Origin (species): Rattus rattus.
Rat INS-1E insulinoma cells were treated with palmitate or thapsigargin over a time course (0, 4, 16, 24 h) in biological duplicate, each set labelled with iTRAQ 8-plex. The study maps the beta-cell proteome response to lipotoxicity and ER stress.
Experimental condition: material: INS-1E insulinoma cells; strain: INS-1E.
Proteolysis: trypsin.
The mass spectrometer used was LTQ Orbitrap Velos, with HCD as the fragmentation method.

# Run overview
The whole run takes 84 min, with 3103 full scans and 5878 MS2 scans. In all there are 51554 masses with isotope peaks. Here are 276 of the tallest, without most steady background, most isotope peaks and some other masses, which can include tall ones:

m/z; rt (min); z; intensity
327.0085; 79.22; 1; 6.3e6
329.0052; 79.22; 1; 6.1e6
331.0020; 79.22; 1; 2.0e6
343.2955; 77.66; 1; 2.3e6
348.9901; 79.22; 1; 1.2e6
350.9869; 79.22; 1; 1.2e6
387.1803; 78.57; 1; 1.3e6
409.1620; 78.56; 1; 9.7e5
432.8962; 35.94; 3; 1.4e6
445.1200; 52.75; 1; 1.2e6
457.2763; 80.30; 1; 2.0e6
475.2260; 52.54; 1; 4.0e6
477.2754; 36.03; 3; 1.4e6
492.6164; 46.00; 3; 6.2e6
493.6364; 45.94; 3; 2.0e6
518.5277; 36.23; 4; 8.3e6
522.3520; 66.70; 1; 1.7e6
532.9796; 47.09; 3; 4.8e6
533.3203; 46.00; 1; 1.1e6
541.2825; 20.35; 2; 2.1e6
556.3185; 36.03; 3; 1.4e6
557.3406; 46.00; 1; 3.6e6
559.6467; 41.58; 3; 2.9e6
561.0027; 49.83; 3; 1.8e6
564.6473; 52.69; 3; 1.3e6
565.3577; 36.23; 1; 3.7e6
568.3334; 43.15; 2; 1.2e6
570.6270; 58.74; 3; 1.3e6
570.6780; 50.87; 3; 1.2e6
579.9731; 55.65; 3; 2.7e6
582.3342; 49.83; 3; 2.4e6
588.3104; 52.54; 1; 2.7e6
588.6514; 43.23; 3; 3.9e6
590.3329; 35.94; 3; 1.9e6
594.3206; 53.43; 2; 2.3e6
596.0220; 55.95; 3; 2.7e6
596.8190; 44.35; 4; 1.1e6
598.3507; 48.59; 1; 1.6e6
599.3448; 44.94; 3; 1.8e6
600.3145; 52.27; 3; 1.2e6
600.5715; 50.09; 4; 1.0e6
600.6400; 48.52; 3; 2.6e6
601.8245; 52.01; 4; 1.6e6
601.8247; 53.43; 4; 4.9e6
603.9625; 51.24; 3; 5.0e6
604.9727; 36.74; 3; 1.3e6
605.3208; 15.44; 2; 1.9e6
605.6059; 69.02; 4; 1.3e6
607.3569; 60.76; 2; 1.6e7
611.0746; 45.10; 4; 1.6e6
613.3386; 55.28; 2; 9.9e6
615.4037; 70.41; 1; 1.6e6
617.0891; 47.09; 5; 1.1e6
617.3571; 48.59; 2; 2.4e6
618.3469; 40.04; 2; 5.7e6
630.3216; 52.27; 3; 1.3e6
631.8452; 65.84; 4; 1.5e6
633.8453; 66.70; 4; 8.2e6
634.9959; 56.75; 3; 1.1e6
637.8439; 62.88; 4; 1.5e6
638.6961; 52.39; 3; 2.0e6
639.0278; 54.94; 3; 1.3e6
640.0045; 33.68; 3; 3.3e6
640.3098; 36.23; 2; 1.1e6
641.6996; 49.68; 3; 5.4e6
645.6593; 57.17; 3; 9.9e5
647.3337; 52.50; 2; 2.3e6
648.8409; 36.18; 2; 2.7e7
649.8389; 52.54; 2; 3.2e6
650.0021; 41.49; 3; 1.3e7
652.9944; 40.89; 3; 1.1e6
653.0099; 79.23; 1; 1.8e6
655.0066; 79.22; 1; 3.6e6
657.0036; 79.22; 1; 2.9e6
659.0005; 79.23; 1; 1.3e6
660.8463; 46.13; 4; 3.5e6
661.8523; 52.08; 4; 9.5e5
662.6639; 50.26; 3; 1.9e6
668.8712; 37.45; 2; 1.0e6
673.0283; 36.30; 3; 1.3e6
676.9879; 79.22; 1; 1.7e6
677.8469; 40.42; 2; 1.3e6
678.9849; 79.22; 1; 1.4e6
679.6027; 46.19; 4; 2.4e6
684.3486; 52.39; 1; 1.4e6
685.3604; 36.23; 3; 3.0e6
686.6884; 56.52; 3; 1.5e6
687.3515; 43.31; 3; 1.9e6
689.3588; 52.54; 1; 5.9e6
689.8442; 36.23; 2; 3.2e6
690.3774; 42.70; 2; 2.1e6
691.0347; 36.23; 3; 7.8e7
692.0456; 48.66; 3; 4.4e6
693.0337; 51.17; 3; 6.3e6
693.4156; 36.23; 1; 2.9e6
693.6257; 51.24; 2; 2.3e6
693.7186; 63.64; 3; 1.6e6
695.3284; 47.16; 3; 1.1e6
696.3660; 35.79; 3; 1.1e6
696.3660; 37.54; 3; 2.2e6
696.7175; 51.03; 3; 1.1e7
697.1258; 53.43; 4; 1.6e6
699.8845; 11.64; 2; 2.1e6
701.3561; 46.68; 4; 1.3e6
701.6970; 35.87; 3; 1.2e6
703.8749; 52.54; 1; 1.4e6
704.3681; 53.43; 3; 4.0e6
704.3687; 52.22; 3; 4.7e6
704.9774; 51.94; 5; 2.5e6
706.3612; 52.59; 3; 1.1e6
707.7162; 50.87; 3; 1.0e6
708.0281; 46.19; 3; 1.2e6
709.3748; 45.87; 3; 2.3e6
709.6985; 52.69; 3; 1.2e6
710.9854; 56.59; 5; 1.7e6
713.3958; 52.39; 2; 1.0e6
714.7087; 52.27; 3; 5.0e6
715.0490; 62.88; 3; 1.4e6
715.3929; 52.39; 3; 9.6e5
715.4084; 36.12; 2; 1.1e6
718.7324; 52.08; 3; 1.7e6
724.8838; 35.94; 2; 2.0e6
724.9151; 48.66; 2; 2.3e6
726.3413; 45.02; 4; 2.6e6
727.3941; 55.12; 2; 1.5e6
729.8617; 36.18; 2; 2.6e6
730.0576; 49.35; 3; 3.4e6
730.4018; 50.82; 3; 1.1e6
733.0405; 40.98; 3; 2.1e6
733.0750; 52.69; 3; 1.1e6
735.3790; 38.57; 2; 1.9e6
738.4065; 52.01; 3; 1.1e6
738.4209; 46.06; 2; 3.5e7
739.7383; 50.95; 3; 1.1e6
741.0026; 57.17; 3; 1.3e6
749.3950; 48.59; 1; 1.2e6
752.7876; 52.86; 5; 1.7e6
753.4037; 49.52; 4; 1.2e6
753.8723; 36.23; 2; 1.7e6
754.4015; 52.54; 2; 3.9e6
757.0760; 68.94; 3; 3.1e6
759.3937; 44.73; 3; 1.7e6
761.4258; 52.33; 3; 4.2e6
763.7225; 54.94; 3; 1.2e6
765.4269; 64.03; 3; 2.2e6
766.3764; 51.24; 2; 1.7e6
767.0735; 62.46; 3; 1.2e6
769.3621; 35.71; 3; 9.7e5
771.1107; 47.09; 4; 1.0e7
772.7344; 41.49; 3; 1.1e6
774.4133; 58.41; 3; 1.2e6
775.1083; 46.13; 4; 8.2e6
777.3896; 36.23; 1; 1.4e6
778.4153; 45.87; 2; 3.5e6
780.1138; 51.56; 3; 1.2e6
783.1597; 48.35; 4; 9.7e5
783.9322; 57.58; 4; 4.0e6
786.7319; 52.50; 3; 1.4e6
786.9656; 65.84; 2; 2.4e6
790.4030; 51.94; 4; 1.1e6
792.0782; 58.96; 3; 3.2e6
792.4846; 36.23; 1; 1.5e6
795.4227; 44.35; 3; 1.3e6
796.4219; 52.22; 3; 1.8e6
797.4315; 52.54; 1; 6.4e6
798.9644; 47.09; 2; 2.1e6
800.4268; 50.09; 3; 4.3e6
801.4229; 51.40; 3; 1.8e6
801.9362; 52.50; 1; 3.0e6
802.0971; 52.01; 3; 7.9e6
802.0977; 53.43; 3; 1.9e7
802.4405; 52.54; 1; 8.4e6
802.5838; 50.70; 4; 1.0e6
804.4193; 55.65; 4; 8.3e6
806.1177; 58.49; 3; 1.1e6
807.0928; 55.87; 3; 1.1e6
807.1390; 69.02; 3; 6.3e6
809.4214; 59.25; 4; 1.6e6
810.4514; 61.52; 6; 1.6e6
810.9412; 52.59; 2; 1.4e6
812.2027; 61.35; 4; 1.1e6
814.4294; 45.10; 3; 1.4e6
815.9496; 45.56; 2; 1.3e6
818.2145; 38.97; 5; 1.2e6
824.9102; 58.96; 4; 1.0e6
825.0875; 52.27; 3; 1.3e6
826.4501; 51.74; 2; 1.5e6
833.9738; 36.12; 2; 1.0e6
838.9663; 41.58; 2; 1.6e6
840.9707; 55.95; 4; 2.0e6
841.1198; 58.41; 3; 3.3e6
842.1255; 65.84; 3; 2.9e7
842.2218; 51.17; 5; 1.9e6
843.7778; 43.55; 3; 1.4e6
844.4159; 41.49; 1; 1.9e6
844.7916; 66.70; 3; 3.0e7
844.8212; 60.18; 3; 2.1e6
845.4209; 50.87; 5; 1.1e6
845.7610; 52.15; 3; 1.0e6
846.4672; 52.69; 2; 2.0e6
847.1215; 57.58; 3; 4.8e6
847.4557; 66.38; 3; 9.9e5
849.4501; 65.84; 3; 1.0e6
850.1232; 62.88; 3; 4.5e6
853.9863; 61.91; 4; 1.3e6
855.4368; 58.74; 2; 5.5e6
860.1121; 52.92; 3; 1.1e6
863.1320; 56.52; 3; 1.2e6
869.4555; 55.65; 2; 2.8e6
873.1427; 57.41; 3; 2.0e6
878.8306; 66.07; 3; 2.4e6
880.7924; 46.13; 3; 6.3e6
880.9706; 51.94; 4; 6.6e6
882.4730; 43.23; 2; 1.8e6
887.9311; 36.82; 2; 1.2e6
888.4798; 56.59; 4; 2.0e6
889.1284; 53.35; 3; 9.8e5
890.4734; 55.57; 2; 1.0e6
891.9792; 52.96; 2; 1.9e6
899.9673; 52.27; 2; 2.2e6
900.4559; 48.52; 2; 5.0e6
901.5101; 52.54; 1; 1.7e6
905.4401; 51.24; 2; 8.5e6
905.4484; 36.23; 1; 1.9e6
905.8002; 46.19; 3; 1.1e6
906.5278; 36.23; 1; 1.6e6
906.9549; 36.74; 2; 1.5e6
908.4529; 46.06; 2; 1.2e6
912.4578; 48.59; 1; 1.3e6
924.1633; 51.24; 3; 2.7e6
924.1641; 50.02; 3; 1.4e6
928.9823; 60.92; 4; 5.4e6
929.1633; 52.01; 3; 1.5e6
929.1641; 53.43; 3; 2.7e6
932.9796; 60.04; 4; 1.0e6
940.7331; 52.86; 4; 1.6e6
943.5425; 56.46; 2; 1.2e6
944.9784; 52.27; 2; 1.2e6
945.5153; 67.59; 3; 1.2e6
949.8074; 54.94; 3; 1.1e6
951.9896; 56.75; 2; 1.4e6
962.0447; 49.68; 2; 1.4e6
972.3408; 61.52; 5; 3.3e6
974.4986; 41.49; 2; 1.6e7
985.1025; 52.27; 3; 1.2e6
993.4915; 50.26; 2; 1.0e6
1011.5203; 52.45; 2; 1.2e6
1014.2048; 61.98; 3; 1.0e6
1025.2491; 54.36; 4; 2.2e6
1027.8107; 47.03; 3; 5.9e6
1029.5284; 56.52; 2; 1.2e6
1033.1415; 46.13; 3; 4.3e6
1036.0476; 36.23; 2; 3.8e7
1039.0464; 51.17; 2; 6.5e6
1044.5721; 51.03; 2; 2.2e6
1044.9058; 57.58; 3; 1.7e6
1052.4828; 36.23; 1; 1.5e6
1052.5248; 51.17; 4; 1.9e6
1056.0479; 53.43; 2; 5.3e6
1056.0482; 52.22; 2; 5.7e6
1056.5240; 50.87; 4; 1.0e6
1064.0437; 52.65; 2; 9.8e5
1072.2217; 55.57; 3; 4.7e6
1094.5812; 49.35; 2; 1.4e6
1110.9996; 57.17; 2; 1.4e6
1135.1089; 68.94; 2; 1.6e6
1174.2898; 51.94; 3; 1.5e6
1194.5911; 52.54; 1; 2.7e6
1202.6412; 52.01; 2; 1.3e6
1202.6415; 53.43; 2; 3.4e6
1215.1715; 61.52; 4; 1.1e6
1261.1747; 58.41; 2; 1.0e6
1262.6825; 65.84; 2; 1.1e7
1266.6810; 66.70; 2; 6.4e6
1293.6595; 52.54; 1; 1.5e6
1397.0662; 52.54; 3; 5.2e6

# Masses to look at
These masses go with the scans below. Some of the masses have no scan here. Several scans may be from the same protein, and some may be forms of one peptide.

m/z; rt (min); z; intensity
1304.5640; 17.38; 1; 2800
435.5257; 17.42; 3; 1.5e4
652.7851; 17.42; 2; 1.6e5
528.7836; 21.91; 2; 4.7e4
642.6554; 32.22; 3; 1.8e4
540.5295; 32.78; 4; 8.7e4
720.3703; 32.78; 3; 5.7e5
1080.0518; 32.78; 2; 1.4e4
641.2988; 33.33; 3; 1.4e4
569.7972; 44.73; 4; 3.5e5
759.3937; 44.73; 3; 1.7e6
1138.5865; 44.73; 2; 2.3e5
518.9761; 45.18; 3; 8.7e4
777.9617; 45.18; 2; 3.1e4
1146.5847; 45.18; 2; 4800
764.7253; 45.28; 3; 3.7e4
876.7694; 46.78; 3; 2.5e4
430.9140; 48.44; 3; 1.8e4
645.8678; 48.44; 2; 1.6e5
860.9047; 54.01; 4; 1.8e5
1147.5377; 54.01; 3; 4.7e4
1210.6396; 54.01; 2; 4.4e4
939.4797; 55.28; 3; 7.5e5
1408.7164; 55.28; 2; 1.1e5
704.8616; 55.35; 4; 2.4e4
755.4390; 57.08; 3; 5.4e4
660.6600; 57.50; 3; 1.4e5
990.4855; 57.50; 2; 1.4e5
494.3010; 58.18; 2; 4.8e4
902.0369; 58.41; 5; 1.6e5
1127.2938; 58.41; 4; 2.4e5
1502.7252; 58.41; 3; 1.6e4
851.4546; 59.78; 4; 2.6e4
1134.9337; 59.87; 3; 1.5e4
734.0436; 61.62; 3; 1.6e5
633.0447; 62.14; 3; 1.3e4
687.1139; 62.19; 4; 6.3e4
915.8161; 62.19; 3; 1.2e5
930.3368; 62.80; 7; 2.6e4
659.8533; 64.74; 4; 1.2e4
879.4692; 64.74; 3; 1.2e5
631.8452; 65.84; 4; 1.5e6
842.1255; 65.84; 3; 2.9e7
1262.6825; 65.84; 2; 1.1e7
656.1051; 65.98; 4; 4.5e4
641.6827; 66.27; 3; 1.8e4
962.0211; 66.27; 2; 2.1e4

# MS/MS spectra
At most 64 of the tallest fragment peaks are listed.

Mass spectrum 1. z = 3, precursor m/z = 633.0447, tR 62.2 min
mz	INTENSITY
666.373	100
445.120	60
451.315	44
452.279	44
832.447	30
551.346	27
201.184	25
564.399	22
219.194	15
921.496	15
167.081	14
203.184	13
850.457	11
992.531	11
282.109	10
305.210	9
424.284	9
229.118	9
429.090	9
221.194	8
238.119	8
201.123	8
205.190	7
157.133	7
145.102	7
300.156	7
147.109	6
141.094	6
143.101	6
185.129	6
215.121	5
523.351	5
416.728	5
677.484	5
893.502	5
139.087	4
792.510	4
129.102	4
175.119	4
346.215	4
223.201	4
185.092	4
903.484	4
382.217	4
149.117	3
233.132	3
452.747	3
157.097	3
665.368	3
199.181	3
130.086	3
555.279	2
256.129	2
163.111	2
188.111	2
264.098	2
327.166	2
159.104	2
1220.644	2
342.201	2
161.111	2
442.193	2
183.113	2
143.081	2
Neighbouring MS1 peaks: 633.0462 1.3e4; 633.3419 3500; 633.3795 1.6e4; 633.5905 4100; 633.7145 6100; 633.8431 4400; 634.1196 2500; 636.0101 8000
Peak annotations: 143.081: internal-AA | 157.097: internal-PS-CO | 157.133: internal-AL-CO | 167.081: internal-PS-H2O | 185.092: internal-PS | 185.129: internal-AL | 201.123: internal-LD-CO | 229.118: internal-LD | 238.119: internal-PSA-H2O | 256.129: internal-PSA | 300.156: internal-ALD | 305.210: tag ion | 327.166: internal-PSAA | 342.201: internal-LDL | 424.284: a1 | 451.315: y1 | 452.279: b1 | 523.351: a2 | 551.346: b2 | 555.279: internal-PSAALD | 564.399: y2 | 666.373: b3 | 677.484: y3 | 792.510: y4 | 832.447: b5-H2O | 850.457: b5 | 893.502: a6 | 903.484: b6-H2O | 921.496: b6 | 992.531: b7 | 1220.644: b9
Best match: (+304.21)-FVDPSAALDLLK(+304.21)
Match confidence: 99%
Protein: Ubiquitin carboxyl-terminal hydrolase 28 (Usp28, D3ZJ96, Rattus norvegicus)

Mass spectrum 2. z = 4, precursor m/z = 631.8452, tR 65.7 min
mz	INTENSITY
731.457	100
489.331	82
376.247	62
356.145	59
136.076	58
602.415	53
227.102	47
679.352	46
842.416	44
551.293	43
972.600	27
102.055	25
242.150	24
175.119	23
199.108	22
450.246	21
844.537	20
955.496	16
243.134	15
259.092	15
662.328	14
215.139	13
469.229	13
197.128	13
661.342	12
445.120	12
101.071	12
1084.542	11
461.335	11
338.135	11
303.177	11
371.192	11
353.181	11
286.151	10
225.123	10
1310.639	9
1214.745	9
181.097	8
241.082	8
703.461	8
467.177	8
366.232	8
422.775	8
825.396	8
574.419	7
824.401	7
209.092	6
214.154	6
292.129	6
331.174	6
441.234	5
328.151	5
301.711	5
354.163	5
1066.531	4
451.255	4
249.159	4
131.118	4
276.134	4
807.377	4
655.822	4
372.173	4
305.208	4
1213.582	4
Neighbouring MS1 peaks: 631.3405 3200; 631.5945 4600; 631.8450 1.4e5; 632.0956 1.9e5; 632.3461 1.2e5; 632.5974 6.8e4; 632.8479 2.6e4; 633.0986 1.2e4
Peak annotations: 101.071: immonium Q | 102.055: immonium E | 136.076: immonium Y | 175.119: y1 | 199.108: internal-EP-CO | 209.092: internal-EP-H2O | 214.154: internal-LQ-CO | 215.139: internal-LE-CO | 225.123: internal-LE-H2O | 227.102: internal-EP | 241.082: internal-EE-H2O | 242.150: internal-LQ | 243.134: internal-LE | 259.092: internal-EE | 276.134: internal-FQ | 286.151: y2-NH3 | 292.129: internal-YQ | 303.177: y2 | 305.208: tag ion | 331.174: y5-H2O 2+ | 338.135: internal-EPE-H2O | 353.181: internal-ELQ-H2O | 354.163: internal-EEL-H2O | 356.145: internal-EPE | 371.192: internal-ELQ | 372.173: internal-EEL | 376.247: b1 | 450.246: y3 | 451.255: y3 13C | 461.335: a2 | 469.229: internal-LEPE | 489.331: b2 | 551.293: y4 | 574.419: a3 | 602.415: b3 | 655.822: y10 2+ | 661.342: y5-H2O | 662.328: y5-NH3 | 679.352: y5 | 703.461: a4 | 731.457: b4 | 824.401: y6-H2O | 825.396: y6-NH3 | 842.416: y6 | 844.537: b5 | 955.496: y7 | 972.600: b6 | 1066.531: y8-H2O | 1084.542: y8 | 1213.582: y9 | 1310.639: y10
Best match: (+304.21)-ALLELQLEPEELYQTFQR
Match confidence: 99%
Protein: Elongation factor 2 (Eef2, P05197, Rattus norvegicus)

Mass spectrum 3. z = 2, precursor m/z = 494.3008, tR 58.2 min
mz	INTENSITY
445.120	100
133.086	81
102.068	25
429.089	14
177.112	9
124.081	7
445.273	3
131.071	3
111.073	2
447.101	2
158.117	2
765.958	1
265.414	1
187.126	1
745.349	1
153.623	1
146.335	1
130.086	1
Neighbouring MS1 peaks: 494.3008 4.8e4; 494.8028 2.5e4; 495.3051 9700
Peak annotations: no assignments
Best match: no peptide assigned

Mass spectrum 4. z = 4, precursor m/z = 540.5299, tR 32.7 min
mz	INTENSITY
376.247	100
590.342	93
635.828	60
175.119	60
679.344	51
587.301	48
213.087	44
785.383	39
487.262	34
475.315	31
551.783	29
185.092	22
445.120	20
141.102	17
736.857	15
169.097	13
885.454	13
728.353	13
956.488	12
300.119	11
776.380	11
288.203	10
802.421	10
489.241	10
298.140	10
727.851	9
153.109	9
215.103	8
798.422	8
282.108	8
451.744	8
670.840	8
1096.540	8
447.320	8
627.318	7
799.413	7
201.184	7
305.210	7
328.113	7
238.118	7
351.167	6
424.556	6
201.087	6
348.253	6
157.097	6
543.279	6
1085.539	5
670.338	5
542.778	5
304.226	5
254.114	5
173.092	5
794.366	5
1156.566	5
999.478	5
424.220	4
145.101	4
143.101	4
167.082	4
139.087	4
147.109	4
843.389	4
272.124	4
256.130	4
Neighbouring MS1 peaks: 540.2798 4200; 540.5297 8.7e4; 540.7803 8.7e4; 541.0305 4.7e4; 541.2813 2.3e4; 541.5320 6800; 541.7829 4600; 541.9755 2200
Peak annotations: 141.102: internal-PA-CO | 157.097: internal-SP-CO | 167.082: internal-SP-H2O | 169.097: internal-PA | 173.092: internal-AE-CO | 175.119: y1 | 185.092: internal-SP | 201.087: internal-AE | 213.087: internal-DP | 215.103: internal-VD | 238.118: internal-SPA-H2O | 254.114: internal-AEA-H2O | 256.130: internal-SPA | 272.124: internal-AEA | 282.108: internal-PDS-H2O | 298.140: internal-PAE | 300.119: internal-PDS | 305.210: tag ion | 328.113: internal-DPD | 348.253: a1 | 376.247: b1 | 424.220: y12 3+ | 424.556: y12 3+ 13C | 447.320: a2 | 451.744: y8 2+ | 475.315: b2 | 487.262: y9 2+ | 489.241: y4 | 542.778: y10-H2O 2+ | 543.279: y10-H2O 2+ 13C | 551.783: y10 2+ | 587.301: y11 2+ | 590.342: b3 | 635.828: y12 2+ | 670.338: y13-H2O 2+ | 670.840: y13-H2O 2+ 13C | 679.344: y13 2+ | 727.851: y14-H2O 2+ | 728.353: y14-H2O 2+ 13C | 736.857: y14 2+ | 776.380: y15-H2O 2+ | 785.383: y15 2+ | 798.422: y7-NH3 | 799.413: y7-NH3 13C | 802.421: b5 | 885.454: y8-NH3 | 956.488: y9-NH3 | 1085.539: y10-NH3 | 1156.566: y11-NH3
Best match: (+304.21)-AVDPDSPAEASGLRAQDR
Match confidence: 99%
Protein: Na(+)/H(+) exchange regulatory cofactor NHE-RF1 (Nherf1, Q9JJ19, Rattus norvegicus)

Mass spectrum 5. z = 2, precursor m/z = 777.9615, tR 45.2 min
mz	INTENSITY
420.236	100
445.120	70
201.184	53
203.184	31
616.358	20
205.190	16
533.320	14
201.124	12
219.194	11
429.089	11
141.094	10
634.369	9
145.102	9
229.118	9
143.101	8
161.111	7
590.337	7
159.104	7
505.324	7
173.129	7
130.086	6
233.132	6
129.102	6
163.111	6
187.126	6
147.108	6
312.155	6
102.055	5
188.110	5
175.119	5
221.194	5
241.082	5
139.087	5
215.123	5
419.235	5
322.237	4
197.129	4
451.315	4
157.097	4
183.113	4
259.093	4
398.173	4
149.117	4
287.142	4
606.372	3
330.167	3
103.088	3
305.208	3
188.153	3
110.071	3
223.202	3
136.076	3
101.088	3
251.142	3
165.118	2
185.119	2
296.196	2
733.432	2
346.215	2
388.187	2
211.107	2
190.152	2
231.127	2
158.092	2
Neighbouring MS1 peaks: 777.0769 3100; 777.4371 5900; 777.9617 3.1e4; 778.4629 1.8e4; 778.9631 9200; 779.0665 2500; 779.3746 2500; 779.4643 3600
Peak annotations: 102.055: immonium E | 305.208: tag ion | 312.155: internal-TVE-H2O | 330.167: internal-TVE | 420.236: b1 | 451.315: y1 | 505.324: a2 | 533.320: b2 | 606.372: a3 | 616.358: b3-H2O | 634.369: b3 | 733.432: b4
Best match: (+304.21)-DLTVEELK(+304.21)
Match confidence: 99%
Protein: UEV and lactate/malate dehyrogenase domains (Uevld, A0A8I6ALM7, Rattus norvegicus)

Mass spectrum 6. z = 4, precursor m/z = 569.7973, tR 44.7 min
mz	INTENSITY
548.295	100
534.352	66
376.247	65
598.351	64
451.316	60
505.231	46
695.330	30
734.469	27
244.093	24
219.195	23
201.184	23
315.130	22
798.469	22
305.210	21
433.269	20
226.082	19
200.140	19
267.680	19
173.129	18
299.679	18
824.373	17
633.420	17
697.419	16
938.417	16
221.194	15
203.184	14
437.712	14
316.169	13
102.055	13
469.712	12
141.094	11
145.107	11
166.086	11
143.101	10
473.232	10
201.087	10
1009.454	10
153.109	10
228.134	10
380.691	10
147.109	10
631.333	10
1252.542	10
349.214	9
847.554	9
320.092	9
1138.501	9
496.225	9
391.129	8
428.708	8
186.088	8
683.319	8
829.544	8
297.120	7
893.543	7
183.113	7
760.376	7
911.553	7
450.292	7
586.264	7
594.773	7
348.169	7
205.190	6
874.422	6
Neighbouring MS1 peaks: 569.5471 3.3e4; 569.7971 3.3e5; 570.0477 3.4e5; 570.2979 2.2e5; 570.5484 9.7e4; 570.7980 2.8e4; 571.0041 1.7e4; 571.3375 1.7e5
Peak annotations: 102.055: immonium E | 186.088: internal-NA | 200.140: internal-NI-CO | 201.087: internal-AE | 226.082: internal-EN-H2O | 228.134: internal-NI | 244.093: internal-EN | 267.680: y2-CH4SO 2+ | 297.120: internal-ENA-H2O | 299.679: y2 2+ | 305.210: tag ion | 315.130: internal-ENA | 320.092: internal-GDM(+15.99) | 349.214: y3 2+ | 376.247: b1 | 391.129: internal-M(+15.99)EN | 433.269: b2 | 451.316: y1 | 534.352: y2-CH4SO | 548.295: b3 | 598.351: y2 | 631.333: b4-CH4SO | 633.420: y3-CH4SO | 695.330: b4 | 697.419: y3 | 734.469: y4-CH4SO | 760.376: b5-CH4SO | 798.469: y4 | 824.373: b5 | 847.554: y5-CH4SO | 874.422: b6-CH4SO | 893.543: y5-H2O | 911.553: y5 | 938.417: b6 | 1009.454: b7 | 1138.501: b8 | 1252.542: b9
Best match: (+304.21)-AGDM(+15.99)ENAENILTVM(+15.99)K(+304.21)
Match confidence: 99%
Protein: a variant or close relative of Leucine-rich PPR motif-containing protein, mitochondrial (Lrpprc, Q5SGE0, Rattus norvegicus)

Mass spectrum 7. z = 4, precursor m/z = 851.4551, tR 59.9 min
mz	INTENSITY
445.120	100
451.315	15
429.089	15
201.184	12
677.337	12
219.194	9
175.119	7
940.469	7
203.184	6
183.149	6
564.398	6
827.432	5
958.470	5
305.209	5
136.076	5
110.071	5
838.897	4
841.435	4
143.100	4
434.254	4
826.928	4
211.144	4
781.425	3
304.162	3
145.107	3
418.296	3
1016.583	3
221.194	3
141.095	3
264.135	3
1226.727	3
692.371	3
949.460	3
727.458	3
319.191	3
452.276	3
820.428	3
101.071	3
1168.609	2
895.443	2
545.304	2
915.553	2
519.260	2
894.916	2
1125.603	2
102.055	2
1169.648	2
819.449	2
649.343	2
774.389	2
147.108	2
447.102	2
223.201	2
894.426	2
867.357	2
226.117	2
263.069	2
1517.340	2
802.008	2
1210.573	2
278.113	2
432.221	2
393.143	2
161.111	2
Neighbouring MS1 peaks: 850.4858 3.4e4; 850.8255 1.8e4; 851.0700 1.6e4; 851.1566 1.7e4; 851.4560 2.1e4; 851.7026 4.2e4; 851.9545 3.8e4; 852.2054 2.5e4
Peak annotations: 102.055: immonium E | 136.076: immonium Y | 305.209: tag ion | 393.143: internal-DYN | 434.254: b1 | 451.315: y1 | 564.398: y2 | 649.343: a3 | 677.337: b3 | 727.458: y3 | 774.389: b4 | 915.553: y5 | 940.469: b6-H2O | 958.470: b6 | 1016.583: y6 | 1168.609: b8 | 1226.727: y8
Best match: (+304.21)-ENEPPSPLVSGIIDYNM(+15.99)PLTSTYLK(+304.21)
Match confidence: 90%
Protein: Nucleolar protein 4-like (Nol4l, A0ABK0LMK3, Rattus norvegicus)

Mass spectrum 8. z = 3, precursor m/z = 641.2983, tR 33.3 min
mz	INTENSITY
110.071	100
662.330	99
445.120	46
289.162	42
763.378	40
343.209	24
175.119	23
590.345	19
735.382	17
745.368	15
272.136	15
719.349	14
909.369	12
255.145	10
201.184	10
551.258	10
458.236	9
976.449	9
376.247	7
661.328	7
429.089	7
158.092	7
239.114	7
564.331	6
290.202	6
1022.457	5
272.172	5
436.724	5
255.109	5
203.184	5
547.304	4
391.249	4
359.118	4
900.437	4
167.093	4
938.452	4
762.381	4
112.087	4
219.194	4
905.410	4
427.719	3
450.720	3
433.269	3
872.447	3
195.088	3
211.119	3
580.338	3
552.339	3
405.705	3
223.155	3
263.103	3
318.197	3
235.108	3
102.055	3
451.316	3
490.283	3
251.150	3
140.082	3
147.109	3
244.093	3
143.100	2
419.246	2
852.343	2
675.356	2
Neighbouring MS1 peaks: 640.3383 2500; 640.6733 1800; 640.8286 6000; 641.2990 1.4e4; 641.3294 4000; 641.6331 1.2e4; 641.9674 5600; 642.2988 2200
Peak annotations: no assignments
Best match: unknown

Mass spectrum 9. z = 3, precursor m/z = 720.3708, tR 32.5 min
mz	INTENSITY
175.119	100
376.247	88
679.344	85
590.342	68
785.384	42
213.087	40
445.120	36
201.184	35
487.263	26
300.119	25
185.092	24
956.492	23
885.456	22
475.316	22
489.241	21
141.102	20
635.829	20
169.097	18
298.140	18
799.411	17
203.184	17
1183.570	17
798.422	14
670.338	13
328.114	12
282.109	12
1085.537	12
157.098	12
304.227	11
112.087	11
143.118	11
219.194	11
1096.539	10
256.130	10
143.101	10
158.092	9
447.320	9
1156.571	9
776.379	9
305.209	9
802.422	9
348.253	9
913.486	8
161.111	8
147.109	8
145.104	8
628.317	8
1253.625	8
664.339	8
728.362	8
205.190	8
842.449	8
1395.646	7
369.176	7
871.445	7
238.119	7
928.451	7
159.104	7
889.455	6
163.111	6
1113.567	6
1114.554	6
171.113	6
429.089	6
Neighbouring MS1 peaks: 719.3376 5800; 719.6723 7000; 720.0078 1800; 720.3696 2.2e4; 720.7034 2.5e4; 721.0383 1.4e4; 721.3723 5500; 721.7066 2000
The same neutral mass as scan 4, in a different charge state and at about the same time. The peaks in common include that scan's b3, b5, y1, y4, y9 2+, y12 2+, y13 2+ and y15 2+.
Peak annotations: 112.087: immonium R-NH3 | 141.102: internal-PA-CO | 143.118: internal-GL-CO | 157.098: internal-SP-CO | 158.092: y1-NH3 | 169.097: internal-PA | 171.113: internal-GL | 175.119: y1 | 185.092: internal-SP | 213.087: internal-DP | 238.119: internal-SPA-H2O | 256.130: internal-SPA | 282.109: internal-PDS-H2O | 298.140: internal-PAE | 300.119: internal-PDS | 305.209: tag ion | 328.114: internal-DPD | 348.253: a1 | 369.176: internal-PAEA | 376.247: b1 | 447.320: a2 | 475.316: b2 | 487.263: y9 2+ | 489.241: y4 | 590.342: b3 | 628.317: y5-NH3 | 635.829: y12 2+ | 670.338: y13-H2O 2+ | 679.344: y13 2+ | 776.379: y15-H2O 2+ | 785.384: y15 2+ | 798.422: y7-NH3 | 802.422: b5 | 871.445: b15 2+ | 885.456: y8-NH3 | 889.455: b6 | 956.492: y9-NH3 | 1085.537: y10-NH3 | 1156.571: y11-NH3 | 1253.625: y12-NH3
Best match: (+304.21)-AVDPDSPAEASGLRAQDR
Match confidence: 99%
Protein: Na(+)/H(+) exchange regulatory cofactor NHE-RF1 (Nherf1, Q9JJ19, Rattus norvegicus)

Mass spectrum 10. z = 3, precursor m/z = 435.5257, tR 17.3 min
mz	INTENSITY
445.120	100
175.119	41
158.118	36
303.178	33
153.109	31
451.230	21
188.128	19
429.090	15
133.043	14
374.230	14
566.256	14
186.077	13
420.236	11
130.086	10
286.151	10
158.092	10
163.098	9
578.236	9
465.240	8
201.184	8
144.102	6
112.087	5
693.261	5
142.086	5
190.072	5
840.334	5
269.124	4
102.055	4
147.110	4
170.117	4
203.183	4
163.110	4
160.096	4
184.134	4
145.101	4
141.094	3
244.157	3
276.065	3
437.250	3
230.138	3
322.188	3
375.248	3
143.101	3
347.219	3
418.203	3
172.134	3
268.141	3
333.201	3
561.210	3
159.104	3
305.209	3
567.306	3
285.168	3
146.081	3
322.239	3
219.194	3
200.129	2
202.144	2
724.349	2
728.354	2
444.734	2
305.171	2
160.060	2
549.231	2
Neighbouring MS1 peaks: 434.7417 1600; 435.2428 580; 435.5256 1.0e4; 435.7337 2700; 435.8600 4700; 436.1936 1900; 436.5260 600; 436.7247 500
Peak annotations: 112.087: immonium R-NH3 | 133.043: immonium C(cam) | 158.092: y1-NH3 | 175.119: y1 | 285.168: y2-H2O | 286.151: y2-NH3 | 303.178: y2 | 305.209: tag ion | 418.203: y3 | 437.250: a1 | 465.240: b1 | 561.210: y4-NH3 | 578.236: y4 | 693.261: y5 | 840.334: y6
Best match: (+304.21)-C(+57.02)FDC(+57.02)DQR
Match confidence: 99%
Protein: Arf-GAP domain and FG repeat-containing protein 1 (Agfg1, Q4KLH5, Rattus norvegicus)

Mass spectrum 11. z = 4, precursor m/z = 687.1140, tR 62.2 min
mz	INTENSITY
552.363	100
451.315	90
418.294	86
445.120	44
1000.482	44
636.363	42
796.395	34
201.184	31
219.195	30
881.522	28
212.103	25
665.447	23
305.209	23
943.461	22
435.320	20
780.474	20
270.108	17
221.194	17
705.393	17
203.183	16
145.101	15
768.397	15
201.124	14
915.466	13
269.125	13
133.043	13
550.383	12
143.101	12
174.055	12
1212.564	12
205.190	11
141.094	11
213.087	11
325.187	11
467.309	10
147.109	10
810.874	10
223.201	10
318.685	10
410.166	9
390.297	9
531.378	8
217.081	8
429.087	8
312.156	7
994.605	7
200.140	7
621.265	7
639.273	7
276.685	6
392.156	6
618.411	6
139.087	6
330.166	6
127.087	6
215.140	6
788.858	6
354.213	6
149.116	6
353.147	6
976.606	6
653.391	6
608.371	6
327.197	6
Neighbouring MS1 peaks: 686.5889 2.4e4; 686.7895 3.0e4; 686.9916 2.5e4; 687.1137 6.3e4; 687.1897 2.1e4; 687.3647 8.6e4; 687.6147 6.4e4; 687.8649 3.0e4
Peak annotations: 133.043: immonium C(cam) | 212.103: internal-PN | 213.087: internal-PD | 215.140: internal-LT | 217.081: internal-TD | 269.125: internal-GPN | 270.108: internal-GPD | 276.685: y2 2+ | 305.209: tag ion | 312.156: internal-LTD-H2O | 325.187: internal-PNI | 330.166: internal-LTD | 390.297: a1 | 418.294: b1 | 451.315: y1 | 552.363: y2 | 608.371: a2 | 636.363: b2 | 665.447: y3 | 768.397: a3 | 780.474: y4 | 796.395: b3 | 881.522: y5 | 915.466: a4 | 943.461: b4 | 994.605: y6 | 1000.482: b5 | 1212.564: b7
Best match: (+304.21)-IW(+31.99)C(+57.02)FGPDGTGPNILTDITK(+304.21)
Match confidence: 90%
Protein: Elongation factor 2 (Eef2, P05197, Rattus norvegicus)

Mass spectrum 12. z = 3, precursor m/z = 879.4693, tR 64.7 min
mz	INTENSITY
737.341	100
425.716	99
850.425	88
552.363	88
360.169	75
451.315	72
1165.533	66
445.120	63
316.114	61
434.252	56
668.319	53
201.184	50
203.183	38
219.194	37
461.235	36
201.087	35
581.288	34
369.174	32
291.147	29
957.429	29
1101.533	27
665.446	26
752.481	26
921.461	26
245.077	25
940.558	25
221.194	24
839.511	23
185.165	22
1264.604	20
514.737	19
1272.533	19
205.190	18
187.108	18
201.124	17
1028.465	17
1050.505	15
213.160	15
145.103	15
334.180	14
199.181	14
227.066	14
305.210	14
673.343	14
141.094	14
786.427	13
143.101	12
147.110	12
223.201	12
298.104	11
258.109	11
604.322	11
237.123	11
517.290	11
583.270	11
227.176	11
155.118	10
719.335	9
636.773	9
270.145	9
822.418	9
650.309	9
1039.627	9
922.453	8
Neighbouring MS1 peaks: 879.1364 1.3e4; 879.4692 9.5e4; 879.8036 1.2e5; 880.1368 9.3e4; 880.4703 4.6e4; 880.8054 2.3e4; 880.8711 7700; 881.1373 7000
Peak annotations: 298.104: internal-AED-H2O | 305.210: tag ion | 316.114: internal-AED | 434.252: b1 | 451.315: y1 | 552.363: y2 | 665.446: y3 | 752.481: y4 | 839.511: y5 | 940.558: y6 | 957.429: b5 | 1028.465: b6 | 1039.627: y7 | 1272.533: b8
Best match: (+304.21)-EM(+31.99)SC(+57.02)IAEDVIIVTSSLTK(+304.21)
Match confidence: 90%
Protein: Coatomer subunit gamma-1 (Copg1, Q4AEF8, Rattus norvegicus)

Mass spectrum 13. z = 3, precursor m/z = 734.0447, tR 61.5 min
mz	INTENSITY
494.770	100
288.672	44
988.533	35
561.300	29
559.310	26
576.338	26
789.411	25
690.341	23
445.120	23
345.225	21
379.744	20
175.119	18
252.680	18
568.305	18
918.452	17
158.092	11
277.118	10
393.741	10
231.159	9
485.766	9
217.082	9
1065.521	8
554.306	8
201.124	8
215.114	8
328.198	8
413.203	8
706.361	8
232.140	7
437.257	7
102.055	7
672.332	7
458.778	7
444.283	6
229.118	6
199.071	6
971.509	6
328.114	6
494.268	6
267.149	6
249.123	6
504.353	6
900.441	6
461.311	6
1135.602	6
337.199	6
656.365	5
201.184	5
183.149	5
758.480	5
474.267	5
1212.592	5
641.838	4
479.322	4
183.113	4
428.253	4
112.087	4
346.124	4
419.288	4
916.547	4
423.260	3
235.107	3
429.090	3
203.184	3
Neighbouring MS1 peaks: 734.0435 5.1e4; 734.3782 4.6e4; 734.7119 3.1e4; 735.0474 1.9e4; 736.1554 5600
Peak annotations: 102.055: immonium E | 112.087: immonium R-NH3 | 158.092: y1-NH3 | 175.119: y1 | 183.113: internal-LS-H2O | 199.071: internal-ES-H2O | 201.124: internal-LS | 215.114: y2-NH3 | 217.082: internal-ES | 229.118: internal-EV | 231.159: b1 2+ | 232.140: y2 | 249.123: internal-FE-CO | 277.118: internal-FE | 288.672: b2 2+ | 328.114: internal-ESE-H2O | 328.198: y3-NH3 | 337.199: b3 2+ | 345.225: y3 | 346.124: internal-ESE | 393.741: b4 2+ | 413.203: internal-DPLS | 428.253: b5-H2O 2+ | 437.257: b5 2+ | 461.311: b1 | 474.267: y4 | 485.766: b6-H2O 2+ | 494.770: b6 2+ | 559.310: b2-NH3 | 561.300: y5 | 568.305: b7 2+ | 576.338: b2 | 641.838: b8 2+ | 656.365: b3-NH3 | 672.332: y6-H2O | 690.341: y6 | 706.361: b9 2+ | 789.411: y7 | 900.441: y8-H2O | 918.452: y8 | 971.509: b6-NH3 | 988.533: b6 | 1065.521: y9 | 1135.602: b7 | 1212.592: y10
Best match: (+304.21)-RDPLSDFFEVESELGR
Match confidence: 99%
Protein: Calcium/calmodulin-dependent protein kinase type IV (Camk4, P13234, Rattus norvegicus)

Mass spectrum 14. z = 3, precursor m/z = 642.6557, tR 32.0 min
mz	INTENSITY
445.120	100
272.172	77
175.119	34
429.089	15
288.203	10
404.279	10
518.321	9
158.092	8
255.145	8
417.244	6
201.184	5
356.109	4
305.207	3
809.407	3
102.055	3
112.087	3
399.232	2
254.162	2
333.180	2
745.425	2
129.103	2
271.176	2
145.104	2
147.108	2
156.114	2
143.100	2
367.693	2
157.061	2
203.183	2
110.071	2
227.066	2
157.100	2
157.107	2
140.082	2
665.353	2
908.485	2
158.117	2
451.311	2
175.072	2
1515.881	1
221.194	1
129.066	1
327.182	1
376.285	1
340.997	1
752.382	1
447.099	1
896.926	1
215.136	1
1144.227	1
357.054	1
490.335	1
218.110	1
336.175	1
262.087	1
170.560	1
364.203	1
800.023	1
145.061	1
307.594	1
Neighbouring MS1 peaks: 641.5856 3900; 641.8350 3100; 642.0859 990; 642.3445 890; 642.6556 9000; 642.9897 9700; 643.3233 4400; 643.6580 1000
Peak annotations: no assignments
Best match: unassigned

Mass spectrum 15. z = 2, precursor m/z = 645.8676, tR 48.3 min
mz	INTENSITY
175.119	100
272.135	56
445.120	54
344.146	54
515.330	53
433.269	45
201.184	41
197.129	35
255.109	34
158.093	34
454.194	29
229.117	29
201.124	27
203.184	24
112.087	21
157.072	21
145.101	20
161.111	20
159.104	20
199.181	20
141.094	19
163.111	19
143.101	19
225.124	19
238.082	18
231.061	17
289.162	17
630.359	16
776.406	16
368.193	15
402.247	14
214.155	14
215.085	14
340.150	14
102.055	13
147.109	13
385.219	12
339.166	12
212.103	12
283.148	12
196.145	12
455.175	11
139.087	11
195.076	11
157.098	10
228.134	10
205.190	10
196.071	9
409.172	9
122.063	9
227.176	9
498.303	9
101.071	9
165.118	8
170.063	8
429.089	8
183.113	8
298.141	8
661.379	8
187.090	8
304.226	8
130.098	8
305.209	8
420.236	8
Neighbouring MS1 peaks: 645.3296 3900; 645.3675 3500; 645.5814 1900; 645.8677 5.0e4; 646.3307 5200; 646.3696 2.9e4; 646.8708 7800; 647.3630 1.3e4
Peak annotations: 101.071: immonium Q | 112.087: immonium R-NH3 | 158.093: y1-NH3 | 175.119: y1 | 272.135: y2-NH3 | 289.162: y2 | 305.209: tag ion | 344.146: internal-LDD | 385.219: y3-NH3 | 402.247: y3 | 433.269: b1 | 498.303: y4-NH3 | 515.330: y4 | 630.359: y5 | 661.379: b3 | 776.406: b4
Best match: (+304.21)-QLDDLLNR
Match confidence: 99%
Protein: Valine--tRNA ligase, mitochondrial (Vars2, Q6MG21, Rattus norvegicus)

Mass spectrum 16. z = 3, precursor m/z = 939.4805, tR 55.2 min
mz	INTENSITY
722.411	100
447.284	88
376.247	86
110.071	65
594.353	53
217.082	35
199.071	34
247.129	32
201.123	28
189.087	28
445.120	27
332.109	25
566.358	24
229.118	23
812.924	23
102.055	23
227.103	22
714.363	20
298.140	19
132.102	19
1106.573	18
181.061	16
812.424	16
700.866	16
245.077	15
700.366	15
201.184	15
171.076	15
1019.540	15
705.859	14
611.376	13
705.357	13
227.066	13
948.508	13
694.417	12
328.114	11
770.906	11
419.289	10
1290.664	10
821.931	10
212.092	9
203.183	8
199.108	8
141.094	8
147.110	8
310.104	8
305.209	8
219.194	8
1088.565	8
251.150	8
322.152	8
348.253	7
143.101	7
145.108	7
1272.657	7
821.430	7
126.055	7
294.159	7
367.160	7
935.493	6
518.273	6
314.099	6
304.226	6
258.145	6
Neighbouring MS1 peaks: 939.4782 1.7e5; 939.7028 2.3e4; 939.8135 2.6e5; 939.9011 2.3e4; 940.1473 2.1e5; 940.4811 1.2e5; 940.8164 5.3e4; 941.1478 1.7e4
Peak annotations: 102.055: immonium E | 110.071: immonium H | 132.102: y1 | 189.087: internal-ES-CO | 199.071: internal-ES-H2O | 199.108: internal-PE-CO | 217.082: internal-ES | 227.066: internal-ED-H2O | 227.103: internal-PE | 229.118: y2-H2O | 245.077: internal-ED | 247.129: y2 | 251.150: internal-HL | 258.145: internal-SGL | 298.140: internal-PEA | 305.209: tag ion | 314.099: internal-SED-H2O | 322.152: internal-PSH | 332.109: internal-SED | 348.253: a1 | 376.247: b1 | 419.289: a2 | 447.284: b2 | 566.358: a3 | 594.353: b3 | 694.417: a4 | 705.357: b11-H2O 2+ | 705.859: b11-NH3 2+ | 714.363: b11 2+ | 722.411: b4 | 770.906: b12 2+ | 812.424: b13-H2O 2+ | 812.924: b13-NH3 2+ | 821.430: b13 2+ | 821.931: b13 2+ 13C | 948.508: b6 | 1019.540: b7 | 1088.565: b8-H2O | 1106.573: b8 | 1272.657: b10-H2O | 1290.664: b10
Best match: (+304.21)-AAFQPEASPSHLTLNSGLVESEDL
Match confidence: 99%
Protein: Palladin, cytoskeletal associated protein (Palld, A0A8I6ADX4, Rattus norvegicus)

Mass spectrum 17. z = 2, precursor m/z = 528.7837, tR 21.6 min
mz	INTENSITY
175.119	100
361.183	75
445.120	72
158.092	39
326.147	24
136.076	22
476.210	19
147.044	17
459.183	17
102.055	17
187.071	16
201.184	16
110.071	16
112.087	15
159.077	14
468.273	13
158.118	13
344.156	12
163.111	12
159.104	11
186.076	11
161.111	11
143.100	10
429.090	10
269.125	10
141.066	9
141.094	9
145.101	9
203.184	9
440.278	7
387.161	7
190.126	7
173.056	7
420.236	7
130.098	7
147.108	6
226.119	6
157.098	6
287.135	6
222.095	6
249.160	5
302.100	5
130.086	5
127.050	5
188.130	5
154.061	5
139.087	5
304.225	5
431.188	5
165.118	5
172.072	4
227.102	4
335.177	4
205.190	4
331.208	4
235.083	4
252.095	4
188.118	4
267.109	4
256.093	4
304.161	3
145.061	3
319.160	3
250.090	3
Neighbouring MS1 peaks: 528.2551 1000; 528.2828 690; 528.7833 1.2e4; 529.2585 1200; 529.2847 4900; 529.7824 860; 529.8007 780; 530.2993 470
Peak annotations: no assignments
Best match: unidentified

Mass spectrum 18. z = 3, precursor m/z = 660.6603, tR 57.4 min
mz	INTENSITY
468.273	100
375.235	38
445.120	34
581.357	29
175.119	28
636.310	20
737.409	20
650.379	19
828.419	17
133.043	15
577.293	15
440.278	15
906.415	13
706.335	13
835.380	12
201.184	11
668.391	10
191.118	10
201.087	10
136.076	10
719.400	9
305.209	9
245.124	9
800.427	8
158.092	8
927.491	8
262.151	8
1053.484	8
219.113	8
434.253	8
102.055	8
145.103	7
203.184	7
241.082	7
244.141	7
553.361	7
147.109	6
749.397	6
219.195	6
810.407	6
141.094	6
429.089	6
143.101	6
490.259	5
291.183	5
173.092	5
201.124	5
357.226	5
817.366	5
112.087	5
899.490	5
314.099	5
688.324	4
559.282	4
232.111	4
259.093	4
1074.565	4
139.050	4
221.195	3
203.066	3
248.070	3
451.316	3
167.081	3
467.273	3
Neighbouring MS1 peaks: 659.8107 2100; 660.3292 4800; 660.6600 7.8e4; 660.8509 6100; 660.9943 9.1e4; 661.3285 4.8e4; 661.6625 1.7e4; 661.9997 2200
Peak annotations: 102.055: immonium E | 112.087: immonium R-NH3 | 133.043: immonium C(cam) | 136.076: immonium Y | 158.092: y1-NH3 | 173.092: internal-AE-CO | 175.119: y1 | 191.118: internal-FA-CO | 201.087: internal-AE | 201.124: internal-IS | 203.066: internal-SD | 219.113: internal-FA | 241.082: internal-EE-H2O | 244.141: y2-H2O | 245.124: y2-NH3 | 248.070: internal-SC(+57.02) | 259.093: internal-EE | 262.151: y2 | 305.209: tag ion | 357.226: y3-H2O | 375.235: y3 | 440.278: a1 | 468.273: b1 | 490.259: y4 | 553.361: a2 | 559.282: y5-H2O | 577.293: y5 | 581.357: b2 | 650.379: b3-H2O | 668.391: b3 | 688.324: y6-H2O | 706.335: y6 | 800.427: a4 | 810.407: b4-H2O | 817.366: y7-H2O | 828.419: b4 | 835.380: y7 | 899.490: a5 | 906.415: y8 | 927.491: b5 | 1053.484: y9 | 1074.565: b6
Best match: (+304.21)-YISC(+57.02)VFAEESDLSR
Match confidence: 99%
Protein: General transcription factor 3C polypeptide 1 (Gtf3c1, Q63505, Rattus norvegicus)

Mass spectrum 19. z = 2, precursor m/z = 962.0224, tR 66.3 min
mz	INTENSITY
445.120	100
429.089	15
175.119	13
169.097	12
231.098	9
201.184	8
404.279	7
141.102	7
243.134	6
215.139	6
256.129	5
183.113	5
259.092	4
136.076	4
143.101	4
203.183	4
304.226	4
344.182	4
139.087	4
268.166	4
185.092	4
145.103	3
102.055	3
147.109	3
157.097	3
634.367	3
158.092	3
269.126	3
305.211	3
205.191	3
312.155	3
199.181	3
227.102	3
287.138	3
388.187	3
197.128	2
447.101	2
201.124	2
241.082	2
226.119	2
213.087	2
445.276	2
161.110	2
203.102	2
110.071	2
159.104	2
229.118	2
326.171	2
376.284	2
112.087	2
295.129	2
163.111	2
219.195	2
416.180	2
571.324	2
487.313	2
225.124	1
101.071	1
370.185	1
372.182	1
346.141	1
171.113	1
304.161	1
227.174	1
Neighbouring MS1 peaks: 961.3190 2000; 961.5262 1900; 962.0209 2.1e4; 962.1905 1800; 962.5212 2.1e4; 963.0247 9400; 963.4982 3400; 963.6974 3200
Peak annotations: 102.055: immonium E | 112.087: immonium R-NH3 | 158.092: y1-NH3 | 175.119: y1 | 287.138: y2-NH3 | 304.161: y2 | 305.211: tag ion | 376.284: a1 | 404.279: b1 | 487.313: b2-H2O | 571.324: y5 | 634.367: b3
Best match: (+304.21)-VTELLEEFSPAVER
Match confidence: 90%
Protein: DNA polymerase iota (Poli, A0A8I6AJS8, Rattus norvegicus)

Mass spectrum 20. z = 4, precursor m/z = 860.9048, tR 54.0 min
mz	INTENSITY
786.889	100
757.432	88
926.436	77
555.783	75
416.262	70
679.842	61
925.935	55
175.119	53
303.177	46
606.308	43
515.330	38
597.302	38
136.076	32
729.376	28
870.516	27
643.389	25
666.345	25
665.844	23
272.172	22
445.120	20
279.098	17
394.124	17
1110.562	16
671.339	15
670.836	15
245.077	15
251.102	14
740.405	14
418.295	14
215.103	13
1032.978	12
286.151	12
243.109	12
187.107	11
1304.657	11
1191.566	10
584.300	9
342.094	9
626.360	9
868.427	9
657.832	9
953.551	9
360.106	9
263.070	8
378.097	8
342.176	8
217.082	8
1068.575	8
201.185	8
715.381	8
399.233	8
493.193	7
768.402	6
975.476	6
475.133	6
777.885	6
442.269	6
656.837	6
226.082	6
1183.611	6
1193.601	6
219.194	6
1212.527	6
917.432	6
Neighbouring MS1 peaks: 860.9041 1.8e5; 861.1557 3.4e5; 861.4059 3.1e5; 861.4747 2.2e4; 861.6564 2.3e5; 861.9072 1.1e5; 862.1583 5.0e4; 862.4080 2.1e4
Peak annotations: 136.076: immonium Y | 175.119: y1 | 187.107: internal-VD-CO | 215.103: internal-VD | 217.082: internal-DT | 243.109: internal-NQ | 245.077: internal-DE | 251.102: internal-SY | 263.070: internal-DM(+15.99) | 279.098: internal-YD | 286.151: y2-NH3 | 303.177: y2 | 342.094: internal-DED-H2O | 342.176: internal-NQV | 360.106: internal-DED | 378.097: internal-DDM(+15.99) | 394.124: internal-DYD | 399.233: y3-NH3 | 416.262: y3 | 442.269: b1 | 475.133: internal-DEDD | 493.193: internal-VDYD | 515.330: y4 | 555.783: b6 2+ | 597.302: b7-H2O 2+ | 606.308: b7 2+ | 626.360: y5-NH3 | 643.389: y5 | 670.836: b8-H2O 2+ | 671.339: b8-H2O 2+ 13C | 679.842: b8 2+ | 729.376: b9 2+ | 740.405: y6-NH3 | 757.432: y6 | 777.885: b10-H2O 2+ | 786.889: b10 2+ | 868.427: b11 2+ | 870.516: y7 | 917.432: b12-NH3 2+ | 925.935: b12 2+ | 926.436: b12 2+ 13C | 953.551: y8-CH4SO | 975.476: b13 2+ | 1032.978: b14 2+ | 1068.575: y9-CH4SO | 1110.562: b6 | 1183.611: y10-CH4SO | 1193.601: b7-H2O | 1212.527: b17 2+
Best match: (+304.21)-HRFSYDTFVDYDVDEDDM(+15.99)INQVLQR
Match confidence: 99%
Protein: E3 ubiquitin-protein ligase RNF114 (Rnf114, Q6J2U6, Rattus norvegicus)

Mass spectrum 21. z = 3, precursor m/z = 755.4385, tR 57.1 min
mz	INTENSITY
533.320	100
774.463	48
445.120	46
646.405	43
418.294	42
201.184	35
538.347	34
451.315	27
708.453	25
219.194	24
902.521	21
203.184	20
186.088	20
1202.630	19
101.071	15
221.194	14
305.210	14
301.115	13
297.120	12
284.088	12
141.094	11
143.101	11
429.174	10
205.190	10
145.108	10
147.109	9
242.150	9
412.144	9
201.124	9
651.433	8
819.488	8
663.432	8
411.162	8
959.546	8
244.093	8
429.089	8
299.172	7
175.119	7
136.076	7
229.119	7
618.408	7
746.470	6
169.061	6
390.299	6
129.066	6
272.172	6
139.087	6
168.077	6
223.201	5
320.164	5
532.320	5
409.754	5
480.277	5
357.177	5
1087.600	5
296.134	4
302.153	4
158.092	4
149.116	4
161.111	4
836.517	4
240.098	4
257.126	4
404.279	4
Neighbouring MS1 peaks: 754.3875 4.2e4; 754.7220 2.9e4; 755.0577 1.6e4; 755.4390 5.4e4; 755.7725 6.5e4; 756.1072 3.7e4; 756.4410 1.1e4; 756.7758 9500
Peak annotations: 101.071: immonium Q | 158.092: internal-QG-CO | 186.088: internal-QG | 201.124: internal-LS | 229.119: internal-DL | 242.150: internal-LQ | 244.093: internal-QD | 257.126: internal-QQ | 299.172: internal-LQG | 301.115: internal-GQD | 305.210: tag ion | 357.177: internal-DLQ | 390.299: a1 | 409.754: y5-H2O 2+ | 418.294: b1 | 429.174: internal-QGQD | 451.315: y1 | 533.320: b2 | 538.347: y2 | 618.408: a3 | 646.405: b3 | 651.433: y3 | 708.453: y4 | 746.470: a4 | 774.463: b4 | 819.488: y5-NH3 | 836.517: y5 | 902.521: b5 | 959.546: b6 | 1087.600: b7 | 1202.630: b8
Best match: (+304.21)-LDLQQGQDLLQGLSK(+304.21)
Match confidence: 99%
Protein: RNA helicase (Mov10, A6K3P8, Rattus norvegicus)

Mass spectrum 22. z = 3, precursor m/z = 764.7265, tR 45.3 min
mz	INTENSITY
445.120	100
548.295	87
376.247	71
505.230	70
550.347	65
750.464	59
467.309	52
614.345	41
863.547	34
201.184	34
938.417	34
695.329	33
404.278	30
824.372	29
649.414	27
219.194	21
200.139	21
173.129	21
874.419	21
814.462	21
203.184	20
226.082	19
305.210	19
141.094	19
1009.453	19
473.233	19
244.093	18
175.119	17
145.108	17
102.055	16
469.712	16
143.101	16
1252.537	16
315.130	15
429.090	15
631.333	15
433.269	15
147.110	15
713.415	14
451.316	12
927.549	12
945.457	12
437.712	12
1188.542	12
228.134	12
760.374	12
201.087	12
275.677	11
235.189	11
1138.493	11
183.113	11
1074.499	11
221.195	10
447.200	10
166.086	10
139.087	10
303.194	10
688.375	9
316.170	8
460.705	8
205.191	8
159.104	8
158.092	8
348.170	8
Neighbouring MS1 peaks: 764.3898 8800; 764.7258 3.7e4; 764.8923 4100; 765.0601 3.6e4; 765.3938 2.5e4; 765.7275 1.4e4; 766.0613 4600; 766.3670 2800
Against scan 6, this peptide measures about 16.00 Da heavier. Recurring here: scan 6's b3, b4, b5, b6, b7, b8, b9 and y1. Moved by the same mass: that scan's y2 to 614.345, y3 to 713.415, y4 to 814.462, y5 to 927.549.
Peak annotations: 102.055: immonium E | 305.210: tag ion | 315.130: internal-ENA | 376.247: b1 | 433.269: b2 | 451.316: y1 | 548.295: b3 | 614.345: y2 | 631.333: b4-CH4SO | 695.329: b4 | 713.415: y3 | 760.374: b5-CH4SO | 814.462: y4 | 824.372: b5 | 874.419: b6-CH4SO | 927.549: y5 | 938.417: b6 | 945.457: b7-CH4SO | 1009.453: b7 | 1074.499: b8-CH4SO | 1138.493: b8 | 1188.542: b9-CH4SO | 1252.537: b9
Best match: (+304.21)-AGDM(+15.99)ENAENILTVM(+31.99)K(+304.21)
Match confidence: 90%
Protein: a variant or close relative of Leucine-rich PPR motif-containing protein, mitochondrial (Lrpprc, Q5SGE0, Rattus norvegicus)

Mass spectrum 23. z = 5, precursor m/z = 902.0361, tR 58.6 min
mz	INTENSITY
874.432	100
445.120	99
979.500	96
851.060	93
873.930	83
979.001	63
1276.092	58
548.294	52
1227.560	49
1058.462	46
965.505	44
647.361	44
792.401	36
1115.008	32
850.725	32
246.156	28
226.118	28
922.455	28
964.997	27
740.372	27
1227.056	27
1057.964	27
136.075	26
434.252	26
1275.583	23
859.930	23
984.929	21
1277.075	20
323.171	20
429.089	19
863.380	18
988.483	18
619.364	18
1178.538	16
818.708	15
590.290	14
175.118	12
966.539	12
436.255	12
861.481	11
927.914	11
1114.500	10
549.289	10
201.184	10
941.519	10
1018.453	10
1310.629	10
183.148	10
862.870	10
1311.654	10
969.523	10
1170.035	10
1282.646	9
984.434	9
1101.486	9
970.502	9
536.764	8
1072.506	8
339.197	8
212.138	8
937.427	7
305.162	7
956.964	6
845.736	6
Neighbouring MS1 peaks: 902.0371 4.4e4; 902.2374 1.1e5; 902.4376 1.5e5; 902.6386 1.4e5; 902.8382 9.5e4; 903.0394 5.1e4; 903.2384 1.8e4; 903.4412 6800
Peak annotations: 136.075: immonium Y | 175.118: y1 | 226.118: internal-PQ | 246.156: y2 | 323.171: internal-PPQ | 339.197: internal-PQI | 434.252: b1 | 436.255: internal-LPPQ | 548.294: b2 | 549.289: b2 13C | 619.364: a3 | 647.361: b3 | 740.372: y6 | 792.401: b12 2+ | 850.725: y21 3+ | 851.060: y21 3+ 13C | 862.870: y14 2+ | 863.380: y14 2+ 13C | 873.930: b13 2+ | 874.432: b13 2+ 13C | 922.455: b14 2+ | 979.001: b15 2+ | 979.500: b15 2+ 13C | 984.434: y16 2+ | 988.483: b6 | 1018.453: y8 | 1057.964: y17 2+ | 1058.462: y17 2+ 13C | 1114.500: y18 2+ | 1170.035: y19-NH3 2+ | 1178.538: y19 2+ | 1227.056: y20 2+ | 1227.560: y20 2+ 13C | 1275.583: y21 2+ | 1276.092: y21 2+ 13C | 1311.654: b9-NH3
Best match: (+304.21)-ENVPEDSRPPTGYPLPPQIFNESQYRGDYDAFFEAR
Match confidence: 99%
Protein: SH3 domain-binding glutamic acid-rich-like protein 1 (Sh3bgrl, A0A8I6GHH3, Rattus norvegicus)

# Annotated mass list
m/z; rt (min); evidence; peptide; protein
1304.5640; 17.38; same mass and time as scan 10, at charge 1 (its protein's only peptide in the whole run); (+304.21)-C(+57.02)FDC(+57.02)DQR; Agfg1 (rests on one peptide)
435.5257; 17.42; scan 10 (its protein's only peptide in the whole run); (+304.21)-C(+57.02)FDC(+57.02)DQR; Agfg1 (rests on one peptide)
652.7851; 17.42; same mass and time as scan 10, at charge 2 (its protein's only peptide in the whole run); (+304.21)-C(+57.02)FDC(+57.02)DQR; Agfg1 (rests on one peptide)
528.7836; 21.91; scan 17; unassigned; -
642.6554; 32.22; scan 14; unassigned; -
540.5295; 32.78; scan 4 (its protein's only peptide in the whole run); (+304.21)-AVDPDSPAEASGLRAQDR; Nherf1 (rests on one peptide)
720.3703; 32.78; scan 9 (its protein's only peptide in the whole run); (+304.21)-AVDPDSPAEASGLRAQDR; Nherf1 (rests on one peptide)
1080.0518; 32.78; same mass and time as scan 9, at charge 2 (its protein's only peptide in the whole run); (+304.21)-AVDPDSPAEASGLRAQDR; Nherf1 (rests on one peptide)
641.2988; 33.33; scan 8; unassigned; -
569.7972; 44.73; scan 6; (+304.21)-AGDM(+15.99)ENAENILTVM(+15.99)K(+304.21); a variant or close relative of Lrpprc
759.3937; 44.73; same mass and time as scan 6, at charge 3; (+304.21)-AGDM(+15.99)ENAENILTVM(+15.99)K(+304.21); a variant or close relative of Lrpprc
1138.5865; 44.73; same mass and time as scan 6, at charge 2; (+304.21)-AGDM(+15.99)ENAENILTVM(+15.99)K(+304.21); a variant or close relative of Lrpprc
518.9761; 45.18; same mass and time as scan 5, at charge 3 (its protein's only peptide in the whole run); (+304.21)-DLTVEELK(+304.21); Uevld (rests on one peptide)
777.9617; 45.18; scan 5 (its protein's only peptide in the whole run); (+304.21)-DLTVEELK(+304.21); Uevld (rests on one peptide)
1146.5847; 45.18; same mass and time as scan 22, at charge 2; (+304.21)-AGDM(+15.99)ENAENILTVM(+31.99)K(+304.21); a variant or close relative of Lrpprc
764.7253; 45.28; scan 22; (+304.21)-AGDM(+15.99)ENAENILTVM(+31.99)K(+304.21); a variant or close relative of Lrpprc
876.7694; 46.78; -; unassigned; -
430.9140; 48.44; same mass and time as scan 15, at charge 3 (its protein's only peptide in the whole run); (+304.21)-QLDDLLNR; Vars2 (rests on one peptide)
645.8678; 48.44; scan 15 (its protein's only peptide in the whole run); (+304.21)-QLDDLLNR; Vars2 (rests on one peptide)
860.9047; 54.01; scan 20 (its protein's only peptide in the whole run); (+304.21)-HRFSYDTFVDYDVDEDDM(+15.99)INQVLQR; Rnf114 (rests on one peptide)
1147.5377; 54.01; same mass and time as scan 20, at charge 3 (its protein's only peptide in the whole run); (+304.21)-HRFSYDTFVDYDVDEDDM(+15.99)INQVLQR; Rnf114 (rests on one peptide)
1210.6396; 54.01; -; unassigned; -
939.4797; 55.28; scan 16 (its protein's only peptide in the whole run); (+304.21)-AAFQPEASPSHLTLNSGLVESEDL; Palld (rests on one peptide)
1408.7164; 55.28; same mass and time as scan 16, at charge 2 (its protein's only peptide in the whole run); (+304.21)-AAFQPEASPSHLTLNSGLVESEDL; Palld (rests on one peptide)
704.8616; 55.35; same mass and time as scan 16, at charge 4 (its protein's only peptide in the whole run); (+304.21)-AAFQPEASPSHLTLNSGLVESEDL; Palld (rests on one peptide)
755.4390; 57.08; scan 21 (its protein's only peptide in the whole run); (+304.21)-LDLQQGQDLLQGLSK(+304.21); Mov10 (rests on one peptide)
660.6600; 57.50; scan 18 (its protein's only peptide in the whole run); (+304.21)-YISC(+57.02)VFAEESDLSR; Gtf3c1 (rests on one peptide)
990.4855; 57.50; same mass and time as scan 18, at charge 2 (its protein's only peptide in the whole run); (+304.21)-YISC(+57.02)VFAEESDLSR; Gtf3c1 (rests on one peptide)
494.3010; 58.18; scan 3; unassigned; -
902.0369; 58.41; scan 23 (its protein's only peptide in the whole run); (+304.21)-ENVPEDSRPPTGYPLPPQIFNESQYRGDYDAFFEAR; Sh3bgrl (rests on one peptide)
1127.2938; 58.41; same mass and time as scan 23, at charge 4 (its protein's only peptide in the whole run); (+304.21)-ENVPEDSRPPTGYPLPPQIFNESQYRGDYDAFFEAR; Sh3bgrl (rests on one peptide)
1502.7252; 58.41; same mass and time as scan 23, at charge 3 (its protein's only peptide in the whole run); (+304.21)-ENVPEDSRPPTGYPLPPQIFNESQYRGDYDAFFEAR; Sh3bgrl (rests on one peptide)
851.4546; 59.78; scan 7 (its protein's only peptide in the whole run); (+304.21)-ENEPPSPLVSGIIDYNM(+15.99)PLTSTYLK(+304.21); Nol4l (rests on one peptide)
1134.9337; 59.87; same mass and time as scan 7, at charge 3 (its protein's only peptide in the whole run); (+304.21)-ENEPPSPLVSGIIDYNM(+15.99)PLTSTYLK(+304.21); Nol4l (rests on one peptide)
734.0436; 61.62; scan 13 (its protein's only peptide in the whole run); (+304.21)-RDPLSDFFEVESELGR; Camk4 (rests on one peptide)
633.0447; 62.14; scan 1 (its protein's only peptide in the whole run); (+304.21)-FVDPSAALDLLK(+304.21); Usp28 (rests on one peptide)
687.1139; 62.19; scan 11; (+304.21)-IW(+31.99)C(+57.02)FGPDGTGPNILTDITK(+304.21); Eef2
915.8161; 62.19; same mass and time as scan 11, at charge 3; (+304.21)-IW(+31.99)C(+57.02)FGPDGTGPNILTDITK(+304.21); Eef2
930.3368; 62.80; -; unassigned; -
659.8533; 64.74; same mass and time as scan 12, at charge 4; (+304.21)-EM(+31.99)SC(+57.02)IAEDVIIVTSSLTK(+304.21); Copg1
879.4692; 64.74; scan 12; (+304.21)-EM(+31.99)SC(+57.02)IAEDVIIVTSSLTK(+304.21); Copg1
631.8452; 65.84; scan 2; (+304.21)-ALLELQLEPEELYQTFQR; Eef2
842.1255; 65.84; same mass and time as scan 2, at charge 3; (+304.21)-ALLELQLEPEELYQTFQR; Eef2
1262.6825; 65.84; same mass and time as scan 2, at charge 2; (+304.21)-ALLELQLEPEELYQTFQR; Eef2
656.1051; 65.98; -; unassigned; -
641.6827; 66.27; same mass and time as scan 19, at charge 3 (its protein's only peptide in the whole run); (+304.21)-VTELLEEFSPAVER; Poli (rests on one peptide)
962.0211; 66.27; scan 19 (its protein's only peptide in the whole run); (+304.21)-VTELLEEFSPAVER; Poli (rests on one peptide)

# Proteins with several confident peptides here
- Scans 2 and 11: 2 peptides of Elongation factor 2 (Eef2, P05197, Rattus norvegicus). These scans cover residues 163-180 and 649-667 of its 858 residues.